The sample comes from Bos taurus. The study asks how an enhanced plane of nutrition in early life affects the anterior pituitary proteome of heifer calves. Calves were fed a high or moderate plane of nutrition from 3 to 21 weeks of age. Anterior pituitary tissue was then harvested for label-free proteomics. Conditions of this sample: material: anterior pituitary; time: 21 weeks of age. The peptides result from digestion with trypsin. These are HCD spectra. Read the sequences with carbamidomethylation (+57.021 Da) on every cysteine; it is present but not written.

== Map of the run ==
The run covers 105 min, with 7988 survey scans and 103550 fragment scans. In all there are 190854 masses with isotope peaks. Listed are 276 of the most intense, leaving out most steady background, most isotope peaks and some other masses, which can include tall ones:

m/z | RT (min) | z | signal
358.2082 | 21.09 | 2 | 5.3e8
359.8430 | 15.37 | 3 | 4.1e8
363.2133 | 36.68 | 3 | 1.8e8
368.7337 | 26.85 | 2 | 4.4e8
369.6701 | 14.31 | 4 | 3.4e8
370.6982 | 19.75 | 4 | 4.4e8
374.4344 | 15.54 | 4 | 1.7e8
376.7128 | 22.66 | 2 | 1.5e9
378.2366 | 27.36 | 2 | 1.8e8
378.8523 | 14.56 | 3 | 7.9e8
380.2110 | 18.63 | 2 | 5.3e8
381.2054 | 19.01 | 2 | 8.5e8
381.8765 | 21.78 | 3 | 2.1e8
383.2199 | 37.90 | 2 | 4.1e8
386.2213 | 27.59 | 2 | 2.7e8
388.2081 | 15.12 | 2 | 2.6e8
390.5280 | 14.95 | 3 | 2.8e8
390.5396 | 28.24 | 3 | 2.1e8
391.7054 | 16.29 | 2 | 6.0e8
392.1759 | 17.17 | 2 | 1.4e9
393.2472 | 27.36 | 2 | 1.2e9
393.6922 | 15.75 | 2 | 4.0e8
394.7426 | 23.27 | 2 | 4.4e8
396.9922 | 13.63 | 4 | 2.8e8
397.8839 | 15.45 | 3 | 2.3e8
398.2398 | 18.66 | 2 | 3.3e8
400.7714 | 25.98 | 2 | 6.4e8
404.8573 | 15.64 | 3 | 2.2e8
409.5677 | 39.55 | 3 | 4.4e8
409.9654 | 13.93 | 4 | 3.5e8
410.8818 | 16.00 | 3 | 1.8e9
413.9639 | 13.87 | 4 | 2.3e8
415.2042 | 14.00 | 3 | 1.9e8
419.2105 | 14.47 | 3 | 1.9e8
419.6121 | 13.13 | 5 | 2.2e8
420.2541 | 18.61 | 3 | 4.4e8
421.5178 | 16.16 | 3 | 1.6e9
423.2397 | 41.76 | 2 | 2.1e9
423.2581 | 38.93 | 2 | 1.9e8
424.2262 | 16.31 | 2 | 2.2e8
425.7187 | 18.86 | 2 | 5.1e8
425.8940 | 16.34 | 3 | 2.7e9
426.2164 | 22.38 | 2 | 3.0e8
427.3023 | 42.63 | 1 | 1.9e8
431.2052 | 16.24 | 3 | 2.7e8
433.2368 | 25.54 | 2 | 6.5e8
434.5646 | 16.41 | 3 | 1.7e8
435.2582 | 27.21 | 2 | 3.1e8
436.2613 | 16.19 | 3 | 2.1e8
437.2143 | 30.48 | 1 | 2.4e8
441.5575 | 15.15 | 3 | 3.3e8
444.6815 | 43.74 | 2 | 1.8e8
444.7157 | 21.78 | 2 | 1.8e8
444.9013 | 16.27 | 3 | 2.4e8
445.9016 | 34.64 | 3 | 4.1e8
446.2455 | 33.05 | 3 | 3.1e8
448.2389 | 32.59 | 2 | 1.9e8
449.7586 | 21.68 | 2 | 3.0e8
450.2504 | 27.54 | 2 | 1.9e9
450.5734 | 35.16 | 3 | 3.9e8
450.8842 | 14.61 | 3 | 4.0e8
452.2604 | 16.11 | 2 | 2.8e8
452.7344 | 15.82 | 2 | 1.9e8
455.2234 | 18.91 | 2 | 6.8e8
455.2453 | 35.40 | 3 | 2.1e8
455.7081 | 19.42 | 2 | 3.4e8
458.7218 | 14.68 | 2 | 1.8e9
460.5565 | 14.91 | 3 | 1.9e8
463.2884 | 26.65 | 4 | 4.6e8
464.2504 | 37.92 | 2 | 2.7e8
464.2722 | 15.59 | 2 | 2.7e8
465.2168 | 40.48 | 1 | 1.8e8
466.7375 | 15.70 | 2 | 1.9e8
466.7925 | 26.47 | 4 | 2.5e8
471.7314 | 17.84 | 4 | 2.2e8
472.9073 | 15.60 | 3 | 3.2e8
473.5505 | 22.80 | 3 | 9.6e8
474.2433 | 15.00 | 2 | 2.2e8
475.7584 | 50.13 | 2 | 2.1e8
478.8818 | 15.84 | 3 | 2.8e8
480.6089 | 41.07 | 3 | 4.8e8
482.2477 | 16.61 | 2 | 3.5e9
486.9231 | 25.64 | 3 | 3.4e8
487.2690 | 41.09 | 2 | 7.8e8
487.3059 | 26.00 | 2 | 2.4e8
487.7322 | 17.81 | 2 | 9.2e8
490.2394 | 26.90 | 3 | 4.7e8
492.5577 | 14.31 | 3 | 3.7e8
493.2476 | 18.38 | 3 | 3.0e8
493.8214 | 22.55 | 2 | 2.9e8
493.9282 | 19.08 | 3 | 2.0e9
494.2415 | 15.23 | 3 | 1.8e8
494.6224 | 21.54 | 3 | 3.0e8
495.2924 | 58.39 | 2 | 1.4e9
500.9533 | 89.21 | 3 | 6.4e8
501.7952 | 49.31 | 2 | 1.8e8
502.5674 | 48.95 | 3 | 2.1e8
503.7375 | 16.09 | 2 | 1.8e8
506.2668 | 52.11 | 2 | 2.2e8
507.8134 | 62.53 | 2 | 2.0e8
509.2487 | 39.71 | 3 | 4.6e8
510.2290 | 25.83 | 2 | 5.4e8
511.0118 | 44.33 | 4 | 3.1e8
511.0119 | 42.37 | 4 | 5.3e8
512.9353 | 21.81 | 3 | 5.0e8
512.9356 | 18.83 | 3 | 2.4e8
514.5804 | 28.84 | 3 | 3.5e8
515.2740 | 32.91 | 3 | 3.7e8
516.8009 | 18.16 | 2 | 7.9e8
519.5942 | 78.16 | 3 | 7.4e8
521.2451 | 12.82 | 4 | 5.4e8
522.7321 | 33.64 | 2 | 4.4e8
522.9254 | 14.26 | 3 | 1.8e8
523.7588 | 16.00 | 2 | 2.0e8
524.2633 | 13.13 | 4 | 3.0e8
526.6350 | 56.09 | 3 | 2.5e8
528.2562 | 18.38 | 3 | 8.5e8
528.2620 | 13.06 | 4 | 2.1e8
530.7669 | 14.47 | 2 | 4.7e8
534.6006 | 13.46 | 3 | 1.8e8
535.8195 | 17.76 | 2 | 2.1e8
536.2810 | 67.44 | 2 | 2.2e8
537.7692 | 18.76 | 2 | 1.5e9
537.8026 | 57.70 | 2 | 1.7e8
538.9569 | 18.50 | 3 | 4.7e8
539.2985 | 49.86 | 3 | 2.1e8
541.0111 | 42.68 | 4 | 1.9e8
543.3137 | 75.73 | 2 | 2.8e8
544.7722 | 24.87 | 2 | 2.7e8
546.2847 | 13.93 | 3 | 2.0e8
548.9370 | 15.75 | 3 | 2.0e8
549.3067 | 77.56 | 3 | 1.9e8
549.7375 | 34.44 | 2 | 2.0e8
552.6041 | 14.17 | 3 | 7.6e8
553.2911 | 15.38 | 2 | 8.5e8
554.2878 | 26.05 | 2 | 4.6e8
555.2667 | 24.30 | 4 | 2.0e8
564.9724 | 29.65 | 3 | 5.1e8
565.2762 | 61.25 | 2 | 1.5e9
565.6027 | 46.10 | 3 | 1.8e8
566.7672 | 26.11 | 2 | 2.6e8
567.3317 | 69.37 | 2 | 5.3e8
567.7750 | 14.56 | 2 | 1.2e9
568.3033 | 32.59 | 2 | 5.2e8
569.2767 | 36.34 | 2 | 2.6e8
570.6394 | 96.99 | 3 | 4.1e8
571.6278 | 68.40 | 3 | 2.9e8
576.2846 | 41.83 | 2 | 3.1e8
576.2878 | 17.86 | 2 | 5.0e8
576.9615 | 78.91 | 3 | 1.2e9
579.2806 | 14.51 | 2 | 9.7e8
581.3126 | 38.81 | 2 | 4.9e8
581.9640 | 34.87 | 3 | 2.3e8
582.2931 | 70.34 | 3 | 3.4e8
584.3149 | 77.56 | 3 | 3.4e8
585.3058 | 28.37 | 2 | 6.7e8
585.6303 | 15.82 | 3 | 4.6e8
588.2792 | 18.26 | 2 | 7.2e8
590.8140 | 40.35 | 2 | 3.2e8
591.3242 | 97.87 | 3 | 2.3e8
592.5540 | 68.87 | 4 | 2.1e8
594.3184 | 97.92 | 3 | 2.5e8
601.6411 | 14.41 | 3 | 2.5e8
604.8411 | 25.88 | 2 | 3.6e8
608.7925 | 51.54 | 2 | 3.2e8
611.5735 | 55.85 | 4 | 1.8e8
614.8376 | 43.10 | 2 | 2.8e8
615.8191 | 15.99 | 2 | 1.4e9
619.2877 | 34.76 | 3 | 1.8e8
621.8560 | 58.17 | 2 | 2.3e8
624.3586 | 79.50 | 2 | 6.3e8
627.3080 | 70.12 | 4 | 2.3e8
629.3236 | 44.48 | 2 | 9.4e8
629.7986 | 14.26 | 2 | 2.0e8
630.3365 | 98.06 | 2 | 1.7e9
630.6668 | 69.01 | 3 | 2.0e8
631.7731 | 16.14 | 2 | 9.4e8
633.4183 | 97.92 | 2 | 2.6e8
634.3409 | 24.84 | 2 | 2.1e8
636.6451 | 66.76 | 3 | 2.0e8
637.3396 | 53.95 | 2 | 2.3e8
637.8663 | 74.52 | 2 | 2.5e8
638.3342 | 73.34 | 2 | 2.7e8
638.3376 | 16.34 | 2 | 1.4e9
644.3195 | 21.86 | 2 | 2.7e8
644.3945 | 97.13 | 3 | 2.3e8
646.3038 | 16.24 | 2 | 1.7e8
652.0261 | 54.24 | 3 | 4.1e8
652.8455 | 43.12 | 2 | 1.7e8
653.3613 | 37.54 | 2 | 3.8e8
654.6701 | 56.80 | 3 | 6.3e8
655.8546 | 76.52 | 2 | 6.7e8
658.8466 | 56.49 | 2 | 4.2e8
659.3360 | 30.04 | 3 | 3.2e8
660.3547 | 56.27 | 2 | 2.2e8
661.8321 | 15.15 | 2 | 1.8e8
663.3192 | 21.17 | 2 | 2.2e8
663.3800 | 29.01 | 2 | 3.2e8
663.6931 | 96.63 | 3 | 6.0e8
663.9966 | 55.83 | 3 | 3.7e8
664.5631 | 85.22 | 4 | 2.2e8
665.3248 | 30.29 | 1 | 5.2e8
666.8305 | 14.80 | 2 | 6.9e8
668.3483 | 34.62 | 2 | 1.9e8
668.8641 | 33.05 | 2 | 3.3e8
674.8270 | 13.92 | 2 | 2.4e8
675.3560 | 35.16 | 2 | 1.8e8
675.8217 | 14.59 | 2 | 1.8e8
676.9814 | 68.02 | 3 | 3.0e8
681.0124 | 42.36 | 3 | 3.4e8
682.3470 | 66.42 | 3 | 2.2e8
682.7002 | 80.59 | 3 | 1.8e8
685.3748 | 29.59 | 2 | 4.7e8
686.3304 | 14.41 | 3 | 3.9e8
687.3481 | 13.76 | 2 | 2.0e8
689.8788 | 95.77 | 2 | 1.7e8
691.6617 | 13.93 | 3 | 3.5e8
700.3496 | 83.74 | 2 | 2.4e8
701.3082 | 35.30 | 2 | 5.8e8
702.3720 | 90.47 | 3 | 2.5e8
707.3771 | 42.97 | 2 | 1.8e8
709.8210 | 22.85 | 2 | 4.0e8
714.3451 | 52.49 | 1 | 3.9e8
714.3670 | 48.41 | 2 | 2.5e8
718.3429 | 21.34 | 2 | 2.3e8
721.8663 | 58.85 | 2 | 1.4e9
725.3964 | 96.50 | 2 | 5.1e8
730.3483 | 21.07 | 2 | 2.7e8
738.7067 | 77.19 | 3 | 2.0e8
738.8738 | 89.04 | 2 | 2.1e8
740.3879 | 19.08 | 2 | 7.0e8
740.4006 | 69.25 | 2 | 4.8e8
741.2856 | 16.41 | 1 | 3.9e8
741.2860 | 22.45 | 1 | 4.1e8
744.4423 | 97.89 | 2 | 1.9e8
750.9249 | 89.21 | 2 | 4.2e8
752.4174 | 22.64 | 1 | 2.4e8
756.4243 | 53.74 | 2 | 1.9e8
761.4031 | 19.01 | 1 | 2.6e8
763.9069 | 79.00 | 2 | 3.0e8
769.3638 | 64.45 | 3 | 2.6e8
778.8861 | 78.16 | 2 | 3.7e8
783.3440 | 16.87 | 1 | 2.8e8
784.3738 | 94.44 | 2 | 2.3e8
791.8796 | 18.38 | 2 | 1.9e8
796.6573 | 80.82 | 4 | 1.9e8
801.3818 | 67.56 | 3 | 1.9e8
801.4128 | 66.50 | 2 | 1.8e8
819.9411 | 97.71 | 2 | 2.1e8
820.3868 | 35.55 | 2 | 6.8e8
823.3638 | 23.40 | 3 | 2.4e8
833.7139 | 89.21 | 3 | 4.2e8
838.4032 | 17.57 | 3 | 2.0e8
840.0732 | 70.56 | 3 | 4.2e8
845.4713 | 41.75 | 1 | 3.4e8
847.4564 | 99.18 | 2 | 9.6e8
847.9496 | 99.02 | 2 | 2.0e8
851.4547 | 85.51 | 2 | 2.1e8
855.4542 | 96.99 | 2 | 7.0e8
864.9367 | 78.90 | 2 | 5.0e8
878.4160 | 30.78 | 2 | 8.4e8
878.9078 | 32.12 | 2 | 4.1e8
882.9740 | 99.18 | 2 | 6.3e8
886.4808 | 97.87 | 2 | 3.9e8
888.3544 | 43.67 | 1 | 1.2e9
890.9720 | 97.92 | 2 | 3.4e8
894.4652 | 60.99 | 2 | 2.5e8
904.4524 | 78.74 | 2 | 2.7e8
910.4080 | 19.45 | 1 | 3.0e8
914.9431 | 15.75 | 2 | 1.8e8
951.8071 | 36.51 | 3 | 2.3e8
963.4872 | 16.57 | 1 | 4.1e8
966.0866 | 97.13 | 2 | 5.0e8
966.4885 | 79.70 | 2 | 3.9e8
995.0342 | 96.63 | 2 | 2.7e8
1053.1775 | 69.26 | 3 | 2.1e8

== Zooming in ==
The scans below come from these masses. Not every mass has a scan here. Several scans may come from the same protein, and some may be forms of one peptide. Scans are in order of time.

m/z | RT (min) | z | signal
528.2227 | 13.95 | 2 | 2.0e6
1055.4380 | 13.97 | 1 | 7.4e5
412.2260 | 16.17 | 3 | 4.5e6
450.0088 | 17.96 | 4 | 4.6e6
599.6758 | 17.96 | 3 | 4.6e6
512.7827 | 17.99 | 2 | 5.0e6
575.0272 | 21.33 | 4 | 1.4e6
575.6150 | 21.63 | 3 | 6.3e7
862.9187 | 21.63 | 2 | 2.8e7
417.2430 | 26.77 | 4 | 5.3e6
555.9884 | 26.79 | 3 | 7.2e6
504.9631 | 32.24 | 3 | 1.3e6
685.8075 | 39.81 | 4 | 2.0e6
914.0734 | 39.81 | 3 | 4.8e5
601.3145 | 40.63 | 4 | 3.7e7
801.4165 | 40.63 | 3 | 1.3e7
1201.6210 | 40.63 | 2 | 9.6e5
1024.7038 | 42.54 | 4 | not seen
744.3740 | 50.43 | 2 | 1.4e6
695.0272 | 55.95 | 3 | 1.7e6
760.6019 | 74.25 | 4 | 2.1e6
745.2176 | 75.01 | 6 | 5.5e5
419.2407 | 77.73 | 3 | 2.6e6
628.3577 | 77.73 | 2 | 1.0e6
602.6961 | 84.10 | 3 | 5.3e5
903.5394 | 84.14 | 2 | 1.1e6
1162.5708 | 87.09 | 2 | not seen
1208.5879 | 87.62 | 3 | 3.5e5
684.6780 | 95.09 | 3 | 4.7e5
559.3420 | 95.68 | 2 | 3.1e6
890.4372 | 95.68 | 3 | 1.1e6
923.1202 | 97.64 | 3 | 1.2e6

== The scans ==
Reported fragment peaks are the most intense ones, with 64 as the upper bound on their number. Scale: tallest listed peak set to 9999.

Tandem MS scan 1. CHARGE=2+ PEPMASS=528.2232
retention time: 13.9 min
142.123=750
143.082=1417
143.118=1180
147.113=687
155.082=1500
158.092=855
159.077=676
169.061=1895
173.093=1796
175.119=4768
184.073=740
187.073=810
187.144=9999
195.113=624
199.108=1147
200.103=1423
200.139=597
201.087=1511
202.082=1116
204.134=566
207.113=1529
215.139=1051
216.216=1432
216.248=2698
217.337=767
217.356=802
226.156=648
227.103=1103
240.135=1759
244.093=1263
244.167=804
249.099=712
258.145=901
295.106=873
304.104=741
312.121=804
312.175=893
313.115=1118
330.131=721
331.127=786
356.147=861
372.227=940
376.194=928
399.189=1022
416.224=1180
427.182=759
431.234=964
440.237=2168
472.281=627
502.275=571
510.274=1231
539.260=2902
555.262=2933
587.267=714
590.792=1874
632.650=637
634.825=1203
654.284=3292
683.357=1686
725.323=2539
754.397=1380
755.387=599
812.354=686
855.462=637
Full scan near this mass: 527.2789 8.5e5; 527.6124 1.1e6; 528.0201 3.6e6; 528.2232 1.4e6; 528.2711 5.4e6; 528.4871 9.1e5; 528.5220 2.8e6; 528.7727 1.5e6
Assignments: 175.119 y1 +R, 376.194 y3 +NS, 539.260 y4 +Y, 654.284 y5 +D, 725.323 y6 +A, 812.354 y7 +S, 187.073 b2 +(ac)-SG, 244.093 b3 +G, 331.127 b4 +S, 158.092 y1-NH3, 169.061 b2-H2O, 313.115 b4-H2O, 159.077 a2, 184.073 internal-GGS-H2O, 202.082 internal-GGS
Plausible peptides:
1. (ac)-SGGSADYNSR, probability 99%
Source protein: a variant or close relative of Eukaryotic initiation factor 4A-II (EIF4A2, Q3SZ65)
Probably mixed in: TLKEEAEKPEEAAKDQHR, 4+, precursor 528.02. Ions: 215.139 b2, 440.237 y3, 472.281 b4, 555.262 y4, 683.357 y5, 754.397 y6

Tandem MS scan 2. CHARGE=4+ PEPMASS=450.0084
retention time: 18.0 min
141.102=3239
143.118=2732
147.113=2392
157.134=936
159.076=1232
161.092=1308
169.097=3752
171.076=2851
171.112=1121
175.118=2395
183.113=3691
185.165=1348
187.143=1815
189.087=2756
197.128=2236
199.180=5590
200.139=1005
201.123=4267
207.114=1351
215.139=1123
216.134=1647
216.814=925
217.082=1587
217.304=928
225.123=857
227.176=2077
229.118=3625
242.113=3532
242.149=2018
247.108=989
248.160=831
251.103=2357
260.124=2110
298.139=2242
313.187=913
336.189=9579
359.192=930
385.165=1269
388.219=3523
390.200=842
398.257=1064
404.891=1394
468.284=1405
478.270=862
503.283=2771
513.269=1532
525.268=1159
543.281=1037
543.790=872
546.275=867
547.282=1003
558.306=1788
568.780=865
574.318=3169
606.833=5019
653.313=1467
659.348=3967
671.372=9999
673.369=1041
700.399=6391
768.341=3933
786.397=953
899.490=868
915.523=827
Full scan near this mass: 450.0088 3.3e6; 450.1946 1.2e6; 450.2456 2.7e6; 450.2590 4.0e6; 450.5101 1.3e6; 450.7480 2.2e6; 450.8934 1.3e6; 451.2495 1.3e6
Assignments: 147.113 y1 +K, 388.219 y4 +PSG, 700.399 y7 +PSK, 915.523 y9 +SK, 558.306 y11++ +AE, 606.833 y12++ +P, 404.891 y12+++, 227.176 b2 +LL, 468.284 b5-H2O, 199.180 a2, 242.113 internal-PSG, 260.124 internal-TSA, 298.139 internal-PAE, 313.187 internal-SKP, 359.192 internal-TSAV, 513.269 internal-PAESK
Plausible peptides:
1. LLTSAVPAESKPSKPSGK, probability 90%
Source protein: Calpastatin (Q9XSX1)
Probably mixed in: LDPALQDK, 2+, precursor 450.25. Ions: 229.118 b2, 390.200 y3, 503.283 y4, 574.318 y5, 671.372 y6, 786.397 y7

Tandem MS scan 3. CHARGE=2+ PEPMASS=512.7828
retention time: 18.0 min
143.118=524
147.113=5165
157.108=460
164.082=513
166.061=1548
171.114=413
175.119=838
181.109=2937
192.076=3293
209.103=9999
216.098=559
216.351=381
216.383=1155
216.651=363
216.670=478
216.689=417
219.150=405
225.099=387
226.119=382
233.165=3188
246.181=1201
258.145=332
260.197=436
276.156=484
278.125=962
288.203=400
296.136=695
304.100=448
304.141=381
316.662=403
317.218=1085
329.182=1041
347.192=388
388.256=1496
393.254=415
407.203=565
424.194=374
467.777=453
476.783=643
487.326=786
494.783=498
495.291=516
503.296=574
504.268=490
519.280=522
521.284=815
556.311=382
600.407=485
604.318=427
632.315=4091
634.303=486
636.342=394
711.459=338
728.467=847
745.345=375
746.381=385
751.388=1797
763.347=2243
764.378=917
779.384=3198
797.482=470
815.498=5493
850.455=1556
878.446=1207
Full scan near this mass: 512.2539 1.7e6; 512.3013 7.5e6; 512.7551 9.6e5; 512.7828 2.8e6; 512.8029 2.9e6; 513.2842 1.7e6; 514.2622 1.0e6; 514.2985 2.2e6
Assignments: 147.113 y1 +K, 246.181 y2 +V, 393.254 y3 +F, 407.203 b3 +RYS, 632.315 b5 +PQ, 316.662 b5++, 779.384 b6 +F, 878.446 b7 +V, 503.296 y4-H2O, 604.318 a5, 751.388 a6, 850.455 a7, 504.268 p-NH3++
Plausible peptides:
1. RYSPQFVK, probability 98%
Source protein: Glycosyltransferase 8 domain-containing protein 1 (GLT8D1, Q5E9E7)
Probably mixed in: AHSQLVAGIK, 2+, precursor 512.30. Ions: 209.103 b2, 260.197 y2, 296.136 b3, 317.218 y3, 388.256 y4, 424.194 b4, 487.326 y5, 600.407 y6, 636.342 b6, 728.467 y7, 815.498 y8

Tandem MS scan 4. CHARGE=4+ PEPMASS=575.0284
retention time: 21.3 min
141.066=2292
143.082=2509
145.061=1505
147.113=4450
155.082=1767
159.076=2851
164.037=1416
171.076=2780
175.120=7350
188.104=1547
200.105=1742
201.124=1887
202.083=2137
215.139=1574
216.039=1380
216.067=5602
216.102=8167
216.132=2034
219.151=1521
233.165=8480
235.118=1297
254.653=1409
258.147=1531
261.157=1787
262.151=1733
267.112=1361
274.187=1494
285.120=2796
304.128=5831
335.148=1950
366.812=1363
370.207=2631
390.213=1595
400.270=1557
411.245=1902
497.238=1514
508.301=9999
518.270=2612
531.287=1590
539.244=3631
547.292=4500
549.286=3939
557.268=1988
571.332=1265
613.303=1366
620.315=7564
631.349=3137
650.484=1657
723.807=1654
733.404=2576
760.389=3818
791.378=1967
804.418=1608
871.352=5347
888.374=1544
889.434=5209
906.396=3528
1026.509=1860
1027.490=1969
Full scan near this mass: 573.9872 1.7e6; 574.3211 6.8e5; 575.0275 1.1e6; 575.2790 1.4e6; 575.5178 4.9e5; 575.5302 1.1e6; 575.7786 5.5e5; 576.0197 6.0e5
Assignments: 175.120 y1 +R, 262.151 y2 +S, 390.213 y3 +Q, 518.270 y4 +Q, 631.349 y5 +L, 760.389 y6 +E, 889.434 y7 +E, 1026.509 y8 +H, 613.303 y11++ +GAA, 888.374 b8, 335.148 b6-H2O++, 871.352 b8-NH3, 188.104 a2, 200.105 internal-AGA, 370.207 internal-LQQ
Plausible peptides:
1. QSAERN(deam)SNLAGAAHEELQQSR, probability 50%
2. QSAERNSN(deam)LAGAAHEELQQSR, probability 35%
Source protein: Prelamin-A/C (LMNA, A0AAA9SIS5)

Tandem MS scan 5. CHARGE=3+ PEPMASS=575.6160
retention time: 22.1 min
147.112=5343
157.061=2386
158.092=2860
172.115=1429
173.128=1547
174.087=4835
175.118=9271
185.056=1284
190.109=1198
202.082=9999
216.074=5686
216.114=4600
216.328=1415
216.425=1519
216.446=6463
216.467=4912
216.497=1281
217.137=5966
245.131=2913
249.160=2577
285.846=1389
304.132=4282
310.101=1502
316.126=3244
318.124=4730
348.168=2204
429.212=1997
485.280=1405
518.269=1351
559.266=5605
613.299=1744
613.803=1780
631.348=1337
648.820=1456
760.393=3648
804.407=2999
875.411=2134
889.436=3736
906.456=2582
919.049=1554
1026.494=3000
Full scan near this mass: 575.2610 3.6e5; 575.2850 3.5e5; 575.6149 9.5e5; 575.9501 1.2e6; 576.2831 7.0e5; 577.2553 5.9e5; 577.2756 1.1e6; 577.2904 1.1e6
Assignments: 175.118 y1 +R, 518.269 y4 +QQS, 631.348 y5 +L, 760.393 y6 +E, 889.436 y7 +E, 1026.494 y8 +H, 613.299 y11++ +GAA, 648.820 y12++ +A, 202.082 b2 +NS, 316.126 b3 +N, 429.212 b4 +L, 158.092 y1-NH3, 185.056 b2-NH3, 174.087 a2, 613.803 y11++ isotope
Plausible peptides:
1. NSNLAGAAHEELQQSR, probability 99%
Source protein: Prelamin-A/C (LMNA, A0AAA9SIS5)

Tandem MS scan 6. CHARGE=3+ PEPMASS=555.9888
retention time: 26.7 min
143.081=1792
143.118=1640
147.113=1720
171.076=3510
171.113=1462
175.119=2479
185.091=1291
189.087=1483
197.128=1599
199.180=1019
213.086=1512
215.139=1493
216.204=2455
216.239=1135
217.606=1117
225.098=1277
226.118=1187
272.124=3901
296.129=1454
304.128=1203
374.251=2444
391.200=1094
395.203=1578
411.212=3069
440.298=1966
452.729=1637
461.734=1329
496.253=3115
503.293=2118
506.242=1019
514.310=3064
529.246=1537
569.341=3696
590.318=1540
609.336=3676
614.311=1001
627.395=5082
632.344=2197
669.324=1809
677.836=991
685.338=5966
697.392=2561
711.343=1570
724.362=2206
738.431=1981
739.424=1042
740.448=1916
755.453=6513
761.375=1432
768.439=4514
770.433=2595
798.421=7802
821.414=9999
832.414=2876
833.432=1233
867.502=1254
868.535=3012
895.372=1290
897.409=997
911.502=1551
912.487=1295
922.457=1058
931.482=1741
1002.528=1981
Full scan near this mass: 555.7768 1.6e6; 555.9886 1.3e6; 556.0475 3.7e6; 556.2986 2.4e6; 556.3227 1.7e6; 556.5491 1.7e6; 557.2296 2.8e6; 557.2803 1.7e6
Assignments: 147.113 y1 +K, 514.310 y4 +NRP, 627.395 y5 +L, 755.453 y6 +Q, 868.535 y7 +I, 529.246 b5, 685.338 b7 +VG, 798.421 b8 +L, 911.502 b9 +I, 738.431 y6-NH3, 391.200 b8-NH3++
Plausible peptides:
1. GRNSNVGLIQLNRPK, probability 99%
Source protein: Enoyl-CoA hydratase, mitochondrial (ECHS1, Q58DM8)

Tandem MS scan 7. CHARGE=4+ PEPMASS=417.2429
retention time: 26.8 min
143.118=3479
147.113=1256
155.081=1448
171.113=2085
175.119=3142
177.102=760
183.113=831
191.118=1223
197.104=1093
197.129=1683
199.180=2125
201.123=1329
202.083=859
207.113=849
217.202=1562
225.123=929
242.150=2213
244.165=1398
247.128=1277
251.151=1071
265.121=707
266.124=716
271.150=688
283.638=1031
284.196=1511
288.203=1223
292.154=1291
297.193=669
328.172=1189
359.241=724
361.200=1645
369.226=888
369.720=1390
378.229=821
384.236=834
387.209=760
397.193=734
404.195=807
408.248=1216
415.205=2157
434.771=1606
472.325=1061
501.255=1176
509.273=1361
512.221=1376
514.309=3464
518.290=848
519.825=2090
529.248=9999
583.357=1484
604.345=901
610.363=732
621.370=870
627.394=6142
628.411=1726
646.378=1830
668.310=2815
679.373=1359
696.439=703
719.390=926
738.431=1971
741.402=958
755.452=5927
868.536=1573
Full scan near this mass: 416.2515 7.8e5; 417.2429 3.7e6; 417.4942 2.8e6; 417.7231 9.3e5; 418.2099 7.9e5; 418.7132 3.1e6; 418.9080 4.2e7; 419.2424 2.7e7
The same neutral mass as scan 6, in a different charge state and at about the same time. Shared peaks include that scan's b5, y1, y4, y5, y6 and y7.
Assignments: 147.113 y1 +K, 244.165 y2 +P, 514.309 y4 +NR, 627.394 y5 +L, 755.452 y6 +Q, 378.229 y6++, 868.536 y7 +I, 434.771 y7++, 519.825 y9++ +GL, 328.172 b3 +GRN, 415.205 b4 +S, 529.248 b5 +N, 610.363 y5-NH3, 738.431 y6-NH3, 369.720 y6-NH3++, 197.104 b2-NH3, 397.193 b4-H2O, 512.221 b5-NH3, 668.310 b7-NH3, 387.209 a4, 501.255 a5, 143.118 internal-GL-CO, 171.113 internal-GL, 202.083 internal-NS, 242.150 internal-IQ, 271.150 internal-RN, 284.196 internal-GLI, 384.236 internal-LNR
Plausible peptides:
1. GRNSNVGLIQLNRPK, probability 99%
Source protein: Enoyl-CoA hydratase, mitochondrial (ECHS1, Q58DM8)

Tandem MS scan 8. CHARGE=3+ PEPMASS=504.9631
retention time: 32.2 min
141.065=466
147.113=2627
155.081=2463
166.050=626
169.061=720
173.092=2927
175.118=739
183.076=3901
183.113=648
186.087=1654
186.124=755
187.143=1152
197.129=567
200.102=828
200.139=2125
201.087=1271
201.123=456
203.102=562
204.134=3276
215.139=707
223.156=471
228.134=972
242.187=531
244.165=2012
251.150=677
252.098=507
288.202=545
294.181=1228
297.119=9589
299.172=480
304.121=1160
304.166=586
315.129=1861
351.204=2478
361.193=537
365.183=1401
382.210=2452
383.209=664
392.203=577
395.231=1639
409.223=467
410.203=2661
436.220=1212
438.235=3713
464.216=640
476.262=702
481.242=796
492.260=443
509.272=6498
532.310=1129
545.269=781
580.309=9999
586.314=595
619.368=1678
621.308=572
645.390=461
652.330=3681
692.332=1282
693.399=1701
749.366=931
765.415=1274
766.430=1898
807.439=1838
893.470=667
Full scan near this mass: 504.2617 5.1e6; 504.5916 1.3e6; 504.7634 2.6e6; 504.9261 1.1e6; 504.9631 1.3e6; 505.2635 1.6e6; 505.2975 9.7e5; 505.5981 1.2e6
Assignments: 147.113 y1 +K, 532.310 y5, 645.390 y6 +L, 186.087 b2 +GQ, 169.061 b2-NH3
Plausible peptides:
1. GQVAKLEAALGEAKK, probability 90%
Source protein: Prelamin-A/C (LMNA, A0AAA9SIS5)

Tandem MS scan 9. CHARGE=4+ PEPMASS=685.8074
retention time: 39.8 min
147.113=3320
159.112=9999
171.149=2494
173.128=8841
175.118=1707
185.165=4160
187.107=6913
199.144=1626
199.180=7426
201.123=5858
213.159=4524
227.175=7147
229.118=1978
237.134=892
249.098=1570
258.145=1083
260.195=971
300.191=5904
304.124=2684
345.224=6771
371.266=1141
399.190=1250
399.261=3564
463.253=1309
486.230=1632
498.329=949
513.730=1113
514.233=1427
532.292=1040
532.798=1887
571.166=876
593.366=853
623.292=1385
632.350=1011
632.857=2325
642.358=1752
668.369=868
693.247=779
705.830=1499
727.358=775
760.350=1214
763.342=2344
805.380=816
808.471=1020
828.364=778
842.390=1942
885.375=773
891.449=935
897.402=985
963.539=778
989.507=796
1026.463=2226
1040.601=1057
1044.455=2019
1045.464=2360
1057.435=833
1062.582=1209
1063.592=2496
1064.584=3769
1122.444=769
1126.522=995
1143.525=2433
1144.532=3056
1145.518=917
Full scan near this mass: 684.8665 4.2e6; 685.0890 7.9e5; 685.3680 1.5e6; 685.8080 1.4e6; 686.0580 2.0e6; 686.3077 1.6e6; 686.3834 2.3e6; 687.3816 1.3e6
Assignments: 486.230 y5, 623.292 y6 +H, 760.350 y7 +H, 897.402 y8 +H, 705.830 y13++, 763.342 y14++ +D, 885.375 y16++ +DE, 1057.435 y19++ +DDN, 187.107 b2 +SV, 300.191 b3 +I, 399.261 b4 +V, 498.329 b5 +V, 159.112 a2, 371.266 a4
Plausible peptides:
1. SVIVVEDDNDEDGDDLLHHHHVSGS, probability 99%
Source protein: a variant or close relative of Prelamin-A/C (LMNA, A0AAA9SIS5)

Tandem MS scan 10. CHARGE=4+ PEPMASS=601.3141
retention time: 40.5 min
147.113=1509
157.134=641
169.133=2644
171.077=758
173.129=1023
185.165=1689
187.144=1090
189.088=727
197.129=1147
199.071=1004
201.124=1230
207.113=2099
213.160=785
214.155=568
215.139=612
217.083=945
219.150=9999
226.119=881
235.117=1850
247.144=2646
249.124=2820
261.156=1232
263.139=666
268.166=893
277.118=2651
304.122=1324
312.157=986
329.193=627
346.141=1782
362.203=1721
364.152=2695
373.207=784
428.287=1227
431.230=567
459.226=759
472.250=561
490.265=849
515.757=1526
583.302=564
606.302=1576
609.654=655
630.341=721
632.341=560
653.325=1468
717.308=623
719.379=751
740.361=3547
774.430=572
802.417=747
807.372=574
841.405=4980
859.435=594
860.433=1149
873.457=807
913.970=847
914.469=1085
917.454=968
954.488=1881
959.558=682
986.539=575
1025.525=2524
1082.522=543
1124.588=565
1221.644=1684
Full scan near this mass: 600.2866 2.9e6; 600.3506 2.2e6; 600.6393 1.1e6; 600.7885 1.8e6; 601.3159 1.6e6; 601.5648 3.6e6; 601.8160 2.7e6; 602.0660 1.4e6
Assignments: 147.113 y1 +K, 261.156 y2 +N, 362.203 y3 +T, 490.265 y4 +Q, 653.325 y5 +Y, 740.361 y6 +S, 841.405 y7 +T, 954.488 y8 +L, 1025.525 y9 +A, 1124.588 y10 +V, 1221.644 y11 +P, 913.970 y16++, 609.654 y16+++, 719.379 y19+++ +ESL, 247.144 b2 +VF, 472.250 y4-H2O, 219.150 a2, 169.133 internal-PV-CO, 171.077 internal-TS-H2O, 173.129 internal-SL-CO, 187.144 internal-LT-CO, 189.088 internal-TS, 197.129 internal-PV, 199.071 internal-ES-H2O, 201.124 internal-SL, 215.139 internal-LT, 217.083 internal-ES, 235.117 internal-PH, 249.124 internal-FE-CO, 268.166 internal-PVA, 277.118 internal-FE, 346.141 internal-FES-H2O, 364.152 internal-FES, 373.207 internal-ALTS, 606.302 internal-PHENK, 914.469 y16++ isotope
Plausible peptides:
1. VFESLPHENKPVALTSYQTNK, probability 99%
Source protein: Cystatin-B (CSTB, P25417) (or a close relative)

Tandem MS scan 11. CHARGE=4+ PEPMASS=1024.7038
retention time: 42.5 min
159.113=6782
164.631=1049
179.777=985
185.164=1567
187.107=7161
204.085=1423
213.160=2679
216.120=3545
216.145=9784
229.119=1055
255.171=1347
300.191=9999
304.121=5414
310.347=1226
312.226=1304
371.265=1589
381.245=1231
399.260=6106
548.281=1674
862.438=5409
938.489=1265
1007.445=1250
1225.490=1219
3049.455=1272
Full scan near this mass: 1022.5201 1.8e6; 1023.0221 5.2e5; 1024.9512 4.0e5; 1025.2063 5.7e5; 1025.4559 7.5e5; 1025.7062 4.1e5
Assignments: 862.438 y7, 187.107 b2 +SV, 300.191 b3 +I, 399.260 b4 +V, 548.281 y4-NH3, 381.245 b4-H2O, 159.113 a2, 371.265 a4, 185.164 internal-VI-CO, 213.160 internal-VI, 229.119 internal-VE, 312.226 internal-VIV
Plausible peptides:
1. SVIVVEDDNDEDGDDLLHHHHGSHAGSSSGDPAEYNLR, probability 60%
Source protein: Prelamin-A/C (LMNA, A0AAA9SIS5), if the peptide is right

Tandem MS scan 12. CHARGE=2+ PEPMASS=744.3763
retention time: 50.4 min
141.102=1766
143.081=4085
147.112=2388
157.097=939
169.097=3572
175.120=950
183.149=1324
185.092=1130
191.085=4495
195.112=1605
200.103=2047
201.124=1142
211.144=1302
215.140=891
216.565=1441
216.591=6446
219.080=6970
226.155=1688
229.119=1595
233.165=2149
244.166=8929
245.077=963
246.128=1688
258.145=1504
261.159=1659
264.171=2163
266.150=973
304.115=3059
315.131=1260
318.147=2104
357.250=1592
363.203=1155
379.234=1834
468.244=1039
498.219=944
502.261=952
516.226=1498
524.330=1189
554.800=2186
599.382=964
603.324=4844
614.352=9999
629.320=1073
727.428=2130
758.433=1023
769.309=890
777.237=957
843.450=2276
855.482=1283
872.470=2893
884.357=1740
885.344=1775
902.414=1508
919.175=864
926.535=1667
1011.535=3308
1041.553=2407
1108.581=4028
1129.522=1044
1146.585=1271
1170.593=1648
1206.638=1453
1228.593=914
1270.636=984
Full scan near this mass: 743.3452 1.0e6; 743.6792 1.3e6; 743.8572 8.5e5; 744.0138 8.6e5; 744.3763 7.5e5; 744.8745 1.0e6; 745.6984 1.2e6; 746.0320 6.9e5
Assignments: 147.112 y1 +K, 614.352 y5, 727.428 y6 +L, 855.482 y7 +Q, 926.535 y8 +A, 1041.553 y9 +D, 1170.593 y10 +E, 219.080 b2 +SM, 318.147 b3 +V, 258.145 y2-NH3, 191.085 a2, 315.131 internal-DAQ, 468.244 internal-PLEQ
Plausible peptides:
1. SMVEDAQLPLEQK, probability 99%
Source protein: IQ motif containing GTPase activating protein 2 (IQGAP2, A0AAA9TLU6)

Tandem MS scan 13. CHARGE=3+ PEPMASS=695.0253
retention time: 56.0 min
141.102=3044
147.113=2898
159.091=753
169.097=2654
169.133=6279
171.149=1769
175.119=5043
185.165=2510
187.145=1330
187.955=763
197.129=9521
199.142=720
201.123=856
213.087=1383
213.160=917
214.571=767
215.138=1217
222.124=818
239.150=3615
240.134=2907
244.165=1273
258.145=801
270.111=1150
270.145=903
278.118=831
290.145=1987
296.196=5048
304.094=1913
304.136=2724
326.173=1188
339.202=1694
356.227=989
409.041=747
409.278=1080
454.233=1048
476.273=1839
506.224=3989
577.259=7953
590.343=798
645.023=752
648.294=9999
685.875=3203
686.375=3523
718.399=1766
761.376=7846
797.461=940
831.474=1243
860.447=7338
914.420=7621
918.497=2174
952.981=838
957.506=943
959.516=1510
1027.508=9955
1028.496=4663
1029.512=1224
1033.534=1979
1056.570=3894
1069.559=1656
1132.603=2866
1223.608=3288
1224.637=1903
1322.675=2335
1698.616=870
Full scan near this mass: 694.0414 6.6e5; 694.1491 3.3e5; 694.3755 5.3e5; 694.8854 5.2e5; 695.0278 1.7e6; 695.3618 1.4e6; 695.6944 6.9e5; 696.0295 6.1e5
Assignments: 175.119 y1 +R, 290.145 y2 +D, 506.224 y4 +SE, 577.259 y5 +A, 648.294 y6 +A, 761.376 y7 +I, 860.447 y8 +V, 959.516 y9 +V, 1056.570 y10 +P, 199.142 b2 +VV, 914.420 b8, 1027.508 b9 +I, 1223.608 b11 +PV, 1322.675 b12 +V, 718.399 b13++ +I, 171.149 a2, 169.133 internal-PV-CO, 185.165 internal-VI-CO, 197.129 internal-PV, 213.160 internal-VI, 296.196 internal-PVV, 409.278 internal-IPVV
Plausible peptides:
1. VVDGREEEIPVVIAASEDR, probability 99%
Source protein: Glycosyltransferase 8 domain-containing protein 1 (GLT8D1, Q5E9E7)
Probably mixed in: QKVDSLLESLEK, 2+, precursor 694.88. Ions: 147.113 y1, 356.227 b3, 476.273 y4, 1033.534 y9, 1132.603 y10

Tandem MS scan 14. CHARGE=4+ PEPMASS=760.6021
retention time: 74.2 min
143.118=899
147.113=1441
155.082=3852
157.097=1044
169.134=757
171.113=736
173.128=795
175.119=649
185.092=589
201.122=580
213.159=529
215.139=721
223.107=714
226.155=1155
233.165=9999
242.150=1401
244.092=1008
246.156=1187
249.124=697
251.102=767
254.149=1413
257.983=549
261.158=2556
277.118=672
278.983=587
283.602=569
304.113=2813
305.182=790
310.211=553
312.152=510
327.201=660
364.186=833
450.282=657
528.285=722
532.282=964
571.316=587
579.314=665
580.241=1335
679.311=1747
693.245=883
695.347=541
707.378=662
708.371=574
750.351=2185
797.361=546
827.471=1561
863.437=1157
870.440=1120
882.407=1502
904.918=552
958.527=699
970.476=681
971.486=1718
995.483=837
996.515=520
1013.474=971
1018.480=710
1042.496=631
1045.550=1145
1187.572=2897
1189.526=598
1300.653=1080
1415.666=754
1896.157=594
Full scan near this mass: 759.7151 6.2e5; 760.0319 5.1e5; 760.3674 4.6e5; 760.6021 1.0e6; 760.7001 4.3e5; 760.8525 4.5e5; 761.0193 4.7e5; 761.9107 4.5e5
Assignments: 147.113 y1 +K, 450.282 y3 +FR, 579.314 y4 +E, 707.378 y5 +Q, 870.440 y6 +Y, 971.486 y7 +T, 1187.572 y9 +SE, 1300.653 y10 +L, 261.158 b2 +LF, 233.165 a2, 364.186 internal-SYL
Plausible peptides:
1. LFEGENEHLSSMNSYLSETYQEFRK at M+1, probability 90%
Source protein: IQ motif containing GTPase activating protein 2 (IQGAP2, A0AAA9TLU6)

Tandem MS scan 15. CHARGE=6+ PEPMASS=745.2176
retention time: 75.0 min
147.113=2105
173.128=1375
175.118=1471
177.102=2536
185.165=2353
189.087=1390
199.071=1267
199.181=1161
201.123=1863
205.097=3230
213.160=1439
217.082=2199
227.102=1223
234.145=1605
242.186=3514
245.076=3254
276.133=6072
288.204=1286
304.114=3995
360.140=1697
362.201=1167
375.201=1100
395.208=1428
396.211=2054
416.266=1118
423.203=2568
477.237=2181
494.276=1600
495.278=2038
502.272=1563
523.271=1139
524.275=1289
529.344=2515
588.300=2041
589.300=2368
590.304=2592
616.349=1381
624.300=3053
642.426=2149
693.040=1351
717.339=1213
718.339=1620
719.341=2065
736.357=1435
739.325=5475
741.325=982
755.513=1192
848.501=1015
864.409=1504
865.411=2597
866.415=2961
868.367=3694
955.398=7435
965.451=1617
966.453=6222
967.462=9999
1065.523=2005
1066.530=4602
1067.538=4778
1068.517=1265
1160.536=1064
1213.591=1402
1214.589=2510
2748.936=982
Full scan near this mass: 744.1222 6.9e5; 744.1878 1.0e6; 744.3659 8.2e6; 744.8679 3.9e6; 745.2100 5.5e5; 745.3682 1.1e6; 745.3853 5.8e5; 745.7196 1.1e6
Assignments: 147.113 y1 +K, 234.145 y2 +S, 362.201 y3 +Q, 624.300 y5 +FD, 739.325 y6 +D, 868.367 y7 +E, 955.398 y8 +S, 242.186 b2 +LK
Plausible peptides:
1. LKPATDKDGKPLLPEAEEKPKPLSESELIDELSEDFDQSK, probability 60%
Source protein: Calpastatin (Q9XSX1), if the peptide is right

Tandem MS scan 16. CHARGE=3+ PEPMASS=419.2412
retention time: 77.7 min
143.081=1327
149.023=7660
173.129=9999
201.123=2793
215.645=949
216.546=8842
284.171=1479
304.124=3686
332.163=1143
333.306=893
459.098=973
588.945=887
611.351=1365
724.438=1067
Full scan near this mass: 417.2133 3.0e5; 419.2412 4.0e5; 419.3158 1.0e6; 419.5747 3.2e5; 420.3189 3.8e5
Assignments: 284.171 y2 +HK, 611.351 y5 +VEV, 724.438 y6 +L, 201.123 b2 +SL, 173.129 a2, 332.163 internal-LSM
Plausible peptides:
1. SLLSMLVEVHK, probability 90%
Source protein: Carboxypeptidase D (CPD, E1BLR9)

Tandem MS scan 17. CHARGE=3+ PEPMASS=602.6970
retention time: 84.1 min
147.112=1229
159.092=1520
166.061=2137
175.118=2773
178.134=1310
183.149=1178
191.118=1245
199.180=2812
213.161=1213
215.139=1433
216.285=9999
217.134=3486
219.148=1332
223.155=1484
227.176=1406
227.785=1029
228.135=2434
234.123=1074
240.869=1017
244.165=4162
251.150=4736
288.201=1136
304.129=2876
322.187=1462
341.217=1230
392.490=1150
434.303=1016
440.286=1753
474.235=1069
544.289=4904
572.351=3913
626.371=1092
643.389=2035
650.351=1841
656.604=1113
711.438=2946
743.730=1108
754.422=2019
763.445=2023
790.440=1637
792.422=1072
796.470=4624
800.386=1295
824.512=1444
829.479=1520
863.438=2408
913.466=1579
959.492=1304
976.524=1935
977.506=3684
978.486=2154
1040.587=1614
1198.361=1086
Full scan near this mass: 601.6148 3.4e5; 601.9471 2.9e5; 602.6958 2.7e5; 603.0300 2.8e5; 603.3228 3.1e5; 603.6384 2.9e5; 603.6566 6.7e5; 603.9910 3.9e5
Assignments: 147.112 y1 +K, 244.165 y2 +P, 440.286 y4 +PV, 711.438 y7 +GTI, 228.135 b2 +QV, 341.217 b3 +L
Plausible peptides:
1. QVLSTPGTVVLGTIPVPK, probability 90%
Source protein: Nucleoside-triphosphatase, cancer-related (NTPCR, A0AAA9SVM9)

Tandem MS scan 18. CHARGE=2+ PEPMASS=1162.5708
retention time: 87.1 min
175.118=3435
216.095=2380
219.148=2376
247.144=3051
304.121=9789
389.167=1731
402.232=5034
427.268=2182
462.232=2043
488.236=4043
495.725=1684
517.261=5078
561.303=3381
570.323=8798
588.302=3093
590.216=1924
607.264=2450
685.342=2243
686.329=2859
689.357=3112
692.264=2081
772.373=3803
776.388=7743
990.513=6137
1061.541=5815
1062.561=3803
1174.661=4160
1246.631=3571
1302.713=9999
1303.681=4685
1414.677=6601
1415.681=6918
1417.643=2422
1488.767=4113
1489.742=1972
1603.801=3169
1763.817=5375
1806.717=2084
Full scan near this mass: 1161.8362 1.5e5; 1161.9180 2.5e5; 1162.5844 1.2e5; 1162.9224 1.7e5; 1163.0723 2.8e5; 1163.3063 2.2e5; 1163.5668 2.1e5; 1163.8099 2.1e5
Assignments: 175.118 y1 +R, 588.302 y5, 689.357 y6 +T, 776.388 y7 +S, 990.513 y9 +TI, 1061.541 y10 +A, 1174.661 y11 +L, 1302.713 y13 +GA, 1488.767 y14 +W, 1603.801 y15 +D, 1763.817 y16 +C, 247.144 b2 +FV, 462.232 b4 +TN, 561.303 b5 +V, 1417.643 b13-H2O, 219.148 a2, 216.095 internal-TN
Plausible peptides:
1. FVTNVCDWGALATISTQEGVR, probability 99%
Source protein: Cellular repressor of E1A stimulateds 1 (CREG1, F1MX50)

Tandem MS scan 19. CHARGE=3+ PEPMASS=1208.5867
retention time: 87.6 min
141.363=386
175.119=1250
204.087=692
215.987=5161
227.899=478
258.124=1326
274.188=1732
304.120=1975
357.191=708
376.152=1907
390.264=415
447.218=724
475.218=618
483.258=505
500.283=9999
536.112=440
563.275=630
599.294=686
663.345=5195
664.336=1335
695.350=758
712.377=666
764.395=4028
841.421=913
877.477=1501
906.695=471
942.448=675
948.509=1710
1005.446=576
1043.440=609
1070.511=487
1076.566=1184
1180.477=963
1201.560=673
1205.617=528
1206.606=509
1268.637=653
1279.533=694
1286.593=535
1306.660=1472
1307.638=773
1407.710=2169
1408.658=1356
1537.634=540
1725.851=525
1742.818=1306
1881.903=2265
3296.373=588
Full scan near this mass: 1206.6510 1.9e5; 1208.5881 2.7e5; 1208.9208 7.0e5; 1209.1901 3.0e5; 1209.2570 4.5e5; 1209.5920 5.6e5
Assignments: 175.119 y1 +R, 274.188 y2 +V, 500.283 y4 +PE, 663.345 y5 +Y, 764.395 y6 +T, 877.477 y7 +L, 948.509 y8 +A, 1076.566 y9 +Q, 1205.617 y10 +E, 1306.660 y11 +T, 1407.710 y12 +T, 1881.903 y16, 258.124 b2 +AW, 357.191 b3 +V, 599.294 b5 +NQ, 712.377 b6 +L, 841.421 b7 +E, 1070.511 b9 +TQ, 1742.818 b16, 483.258 y4-NH3, 695.350 b6-NH3, 376.152 internal-PYD, 475.218 internal-PYDV
Plausible peptides:
1. AWVNQLETQTGEASNLPYDVTTEQALTYPEVR, probability 99%
Source protein: IQ motif containing GTPase activating protein 2 (IQGAP2, A0AAA9TLU6)

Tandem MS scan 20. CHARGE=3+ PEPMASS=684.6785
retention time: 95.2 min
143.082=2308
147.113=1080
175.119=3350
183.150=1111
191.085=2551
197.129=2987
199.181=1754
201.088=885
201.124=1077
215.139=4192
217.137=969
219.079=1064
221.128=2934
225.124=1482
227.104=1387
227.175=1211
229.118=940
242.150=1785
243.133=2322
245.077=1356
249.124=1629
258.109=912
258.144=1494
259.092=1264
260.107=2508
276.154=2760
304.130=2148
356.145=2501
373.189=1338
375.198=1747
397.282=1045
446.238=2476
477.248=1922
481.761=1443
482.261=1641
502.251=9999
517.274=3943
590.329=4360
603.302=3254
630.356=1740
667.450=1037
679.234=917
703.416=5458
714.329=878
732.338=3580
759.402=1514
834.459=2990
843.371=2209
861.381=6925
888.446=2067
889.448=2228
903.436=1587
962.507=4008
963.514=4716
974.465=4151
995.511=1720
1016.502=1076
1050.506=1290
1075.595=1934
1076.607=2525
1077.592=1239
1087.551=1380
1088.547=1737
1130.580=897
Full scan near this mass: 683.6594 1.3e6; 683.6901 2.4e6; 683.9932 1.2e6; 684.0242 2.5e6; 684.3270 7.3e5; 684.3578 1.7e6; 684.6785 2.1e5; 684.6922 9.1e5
Assignments: 147.113 y1 +K, 276.154 y2 +E, 995.511 y8, 243.133 b2 +EI, 258.144 y2-H2O, 603.302 y10-H2O++, 225.124 b2-H2O, 215.139 a2
Plausible peptides:
1. EIEDIVEDITADYIREK at M+1, probability 35%
Source protein: IQ motif containing GTPase activating protein 2 (IQGAP2, A0AAA9TLU6), if the peptide is right

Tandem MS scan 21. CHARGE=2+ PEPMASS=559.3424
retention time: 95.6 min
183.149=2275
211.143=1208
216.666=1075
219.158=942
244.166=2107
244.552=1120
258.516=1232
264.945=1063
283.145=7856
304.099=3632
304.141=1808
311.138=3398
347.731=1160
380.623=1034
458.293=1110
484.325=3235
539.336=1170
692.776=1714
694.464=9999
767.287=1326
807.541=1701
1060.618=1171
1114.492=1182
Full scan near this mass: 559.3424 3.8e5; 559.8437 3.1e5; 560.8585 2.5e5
Assignments: 484.325 y4, 694.464 y6 +PI, 347.731 y6++, 807.541 y7 +L, 311.138 b2 +FY, 283.145 a2, 183.149 internal-LP-CO, 211.143 internal-LP
Plausible peptides:
1. FYLPILVPR, probability 90%
Source protein: Glycosyltransferase 8 domain-containing protein 1 (GLT8D1, Q5E9E7)

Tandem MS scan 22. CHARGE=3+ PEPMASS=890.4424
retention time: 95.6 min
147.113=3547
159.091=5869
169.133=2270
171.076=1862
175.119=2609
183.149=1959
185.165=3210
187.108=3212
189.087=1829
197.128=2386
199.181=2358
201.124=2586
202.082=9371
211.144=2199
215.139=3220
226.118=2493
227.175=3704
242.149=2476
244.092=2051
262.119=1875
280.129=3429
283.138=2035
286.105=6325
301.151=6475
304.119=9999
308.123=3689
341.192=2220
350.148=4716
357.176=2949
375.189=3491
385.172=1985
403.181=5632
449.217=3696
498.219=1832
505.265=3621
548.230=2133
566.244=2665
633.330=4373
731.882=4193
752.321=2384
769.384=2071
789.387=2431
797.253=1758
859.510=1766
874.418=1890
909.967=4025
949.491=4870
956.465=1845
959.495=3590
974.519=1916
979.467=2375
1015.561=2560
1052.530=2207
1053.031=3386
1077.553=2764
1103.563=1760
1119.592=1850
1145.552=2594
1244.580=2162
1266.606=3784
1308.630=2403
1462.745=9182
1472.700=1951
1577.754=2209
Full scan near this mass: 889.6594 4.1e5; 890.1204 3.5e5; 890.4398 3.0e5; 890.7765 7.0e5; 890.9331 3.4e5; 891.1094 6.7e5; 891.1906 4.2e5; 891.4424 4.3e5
Assignments: 147.113 y1 +K, 633.330 y5, 859.510 y7 +LL, 974.519 y8 +D, 1103.563 y9 +E, 1462.745 y12 +PVY, 731.882 y12++, 1577.754 y13 +D, 789.387 y13++, 909.967 y15++ +LQ, 959.495 y16++ +V, 1052.530 y17++ +W, 189.087 b2 +TS, 304.119 b3 +D, 403.181 b4 +V, 566.244 b5 +Y, 752.321 b6 +W, 171.076 b2-H2O, 286.105 b3-H2O, 385.172 b4-H2O, 548.230 b5-H2O, 375.189 a4, 357.176 internal-LQD, 449.217 internal-VYW, 159.091 imm W, 1053.031 y17++ isotope
Plausible peptides:
1. TSDVYWVLQDPVYEDLLSENRK, probability 99%
Source protein: N-acetylneuraminate (7)9-O-acetyltransferase (CASD1, A0A3Q1MB17)

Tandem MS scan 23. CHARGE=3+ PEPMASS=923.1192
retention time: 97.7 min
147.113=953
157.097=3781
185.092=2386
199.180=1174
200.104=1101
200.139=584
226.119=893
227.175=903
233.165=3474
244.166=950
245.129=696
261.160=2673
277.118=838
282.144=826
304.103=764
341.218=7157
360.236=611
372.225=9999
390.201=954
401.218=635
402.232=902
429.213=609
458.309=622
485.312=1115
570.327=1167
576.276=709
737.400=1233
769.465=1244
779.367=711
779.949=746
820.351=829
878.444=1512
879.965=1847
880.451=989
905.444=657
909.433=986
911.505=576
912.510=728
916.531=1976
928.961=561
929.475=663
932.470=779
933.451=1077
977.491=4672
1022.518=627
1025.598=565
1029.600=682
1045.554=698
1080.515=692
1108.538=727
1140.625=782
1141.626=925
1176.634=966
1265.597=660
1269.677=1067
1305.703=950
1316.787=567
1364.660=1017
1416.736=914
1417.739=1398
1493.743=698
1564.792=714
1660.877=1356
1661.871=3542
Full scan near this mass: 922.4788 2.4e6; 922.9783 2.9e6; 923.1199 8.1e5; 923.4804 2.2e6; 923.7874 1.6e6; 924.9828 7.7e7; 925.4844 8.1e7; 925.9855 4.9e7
Assignments: 147.113 y1 +K, 360.236 y3 +RG, 737.400 y6 +YVD, 909.433 y8 +GD, 1022.518 y9 +L, 880.451 y15++, 928.961 y16++ +P, 977.491 y17++ +P, 261.160 b2 +LF, 390.201 b3 +E, 233.165 a2
Plausible peptides:
1. LFEYGGFPPEANYLFLGDYVDRGK, probability 90%
Source protein: Serine/threonine-protein phosphatase PP1-beta catalytic subunit (PPP1CB, Q3SWW9)

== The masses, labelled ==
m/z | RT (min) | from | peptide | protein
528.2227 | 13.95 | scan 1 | (ac)-SGGSADYNSR | a variant or close relative of EIF4A2
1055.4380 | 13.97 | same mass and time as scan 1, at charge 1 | (ac)-SGGSADYNSR | a variant or close relative of EIF4A2
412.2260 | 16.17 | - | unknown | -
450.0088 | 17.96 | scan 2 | LLTSAVPAESKPSKPSGK | Calpastatin (Q9XSX1)
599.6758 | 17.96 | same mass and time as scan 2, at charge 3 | LLTSAVPAESKPSKPSGK | Calpastatin (Q9XSX1)
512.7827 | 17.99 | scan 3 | RYSPQFVK | GLT8D1
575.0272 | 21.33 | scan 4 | QSAERN(deam)SNLAGAAHEELQQSR (uncertain) | LMNA
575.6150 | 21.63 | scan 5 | NSNLAGAAHEELQQSR | LMNA
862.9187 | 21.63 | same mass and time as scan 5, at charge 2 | NSNLAGAAHEELQQSR | LMNA
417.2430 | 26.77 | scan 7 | GRNSNVGLIQLNRPK | ECHS1
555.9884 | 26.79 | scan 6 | GRNSNVGLIQLNRPK | ECHS1
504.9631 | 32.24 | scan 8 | GQVAKLEAALGEAKK | LMNA
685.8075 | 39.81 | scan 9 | SVIVVEDDNDEDGDDLLHHHHVSGS | a variant or close relative of LMNA
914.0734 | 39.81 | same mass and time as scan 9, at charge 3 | SVIVVEDDNDEDGDDLLHHHHVSGS | a variant or close relative of LMNA
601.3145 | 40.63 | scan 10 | VFESLPHENKPVALTSYQTNK | CSTB (or a close relative)
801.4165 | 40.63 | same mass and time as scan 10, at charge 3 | VFESLPHENKPVALTSYQTNK | CSTB (or a close relative)
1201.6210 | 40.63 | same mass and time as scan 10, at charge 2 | VFESLPHENKPVALTSYQTNK | CSTB (or a close relative)
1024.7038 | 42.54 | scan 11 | SVIVVEDDNDEDGDDLLHHHHGSHAGSSSGDPAEYNLR (uncertain) | LMNA, if the peptide is right
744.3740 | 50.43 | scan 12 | SMVEDAQLPLEQK | IQGAP2
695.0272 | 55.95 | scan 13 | VVDGREEEIPVVIAASEDR | GLT8D1
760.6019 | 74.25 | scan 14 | LFEGENEHLSSMNSYLSETYQEFRK at M+1 | IQGAP2
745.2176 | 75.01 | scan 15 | LKPATDKDGKPLLPEAEEKPKPLSESELIDELSEDFDQSK (uncertain) | Calpastatin (Q9XSX1), if the peptide is right
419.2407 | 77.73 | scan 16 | SLLSMLVEVHK | CPD
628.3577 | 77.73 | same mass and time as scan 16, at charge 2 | SLLSMLVEVHK | CPD
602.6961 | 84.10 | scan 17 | QVLSTPGTVVLGTIPVPK | NTPCR
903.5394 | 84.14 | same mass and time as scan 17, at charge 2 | QVLSTPGTVVLGTIPVPK | NTPCR
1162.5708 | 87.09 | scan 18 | FVTNVCDWGALATISTQEGVR | CREG1
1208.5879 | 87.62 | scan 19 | AWVNQLETQTGEASNLPYDVTTEQALTYPEVR | IQGAP2
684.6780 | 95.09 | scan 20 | EIEDIVEDITADYIREK at M+1 (only a guess) | IQGAP2, if the peptide is right
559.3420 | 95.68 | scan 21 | FYLPILVPR | GLT8D1
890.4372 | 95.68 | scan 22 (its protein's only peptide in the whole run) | TSDVYWVLQDPVYEDLLSENRK | CASD1 (rests on one peptide)
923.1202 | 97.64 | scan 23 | LFEYGGFPPEANYLFLGDYVDRGK | PPP1CB

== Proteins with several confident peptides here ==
- Scans 3, 13 and 21: 3 peptides of Glycosyltransferase 8 domain-containing protein 1 (GLT8D1, Q5E9E7). These scans cover residues 58-76, 155-163 and 315-322 of its 371 residues.
- Scans 4, 5, 8 and 9: 4 peptides of Prelamin-A/C (LMNA, A0AAA9SIS5) or of its close relatives. Scan 11 may belong here too.
- Scans 12, 14 and 19: 3 peptides of IQ motif containing GTPase activating protein 2 (IQGAP2, A0AAA9TLU6). These scans cover residues 1014-1045, 1157-1181 and 1362-1374 of its 1579 residues. Scan 20 may belong here too.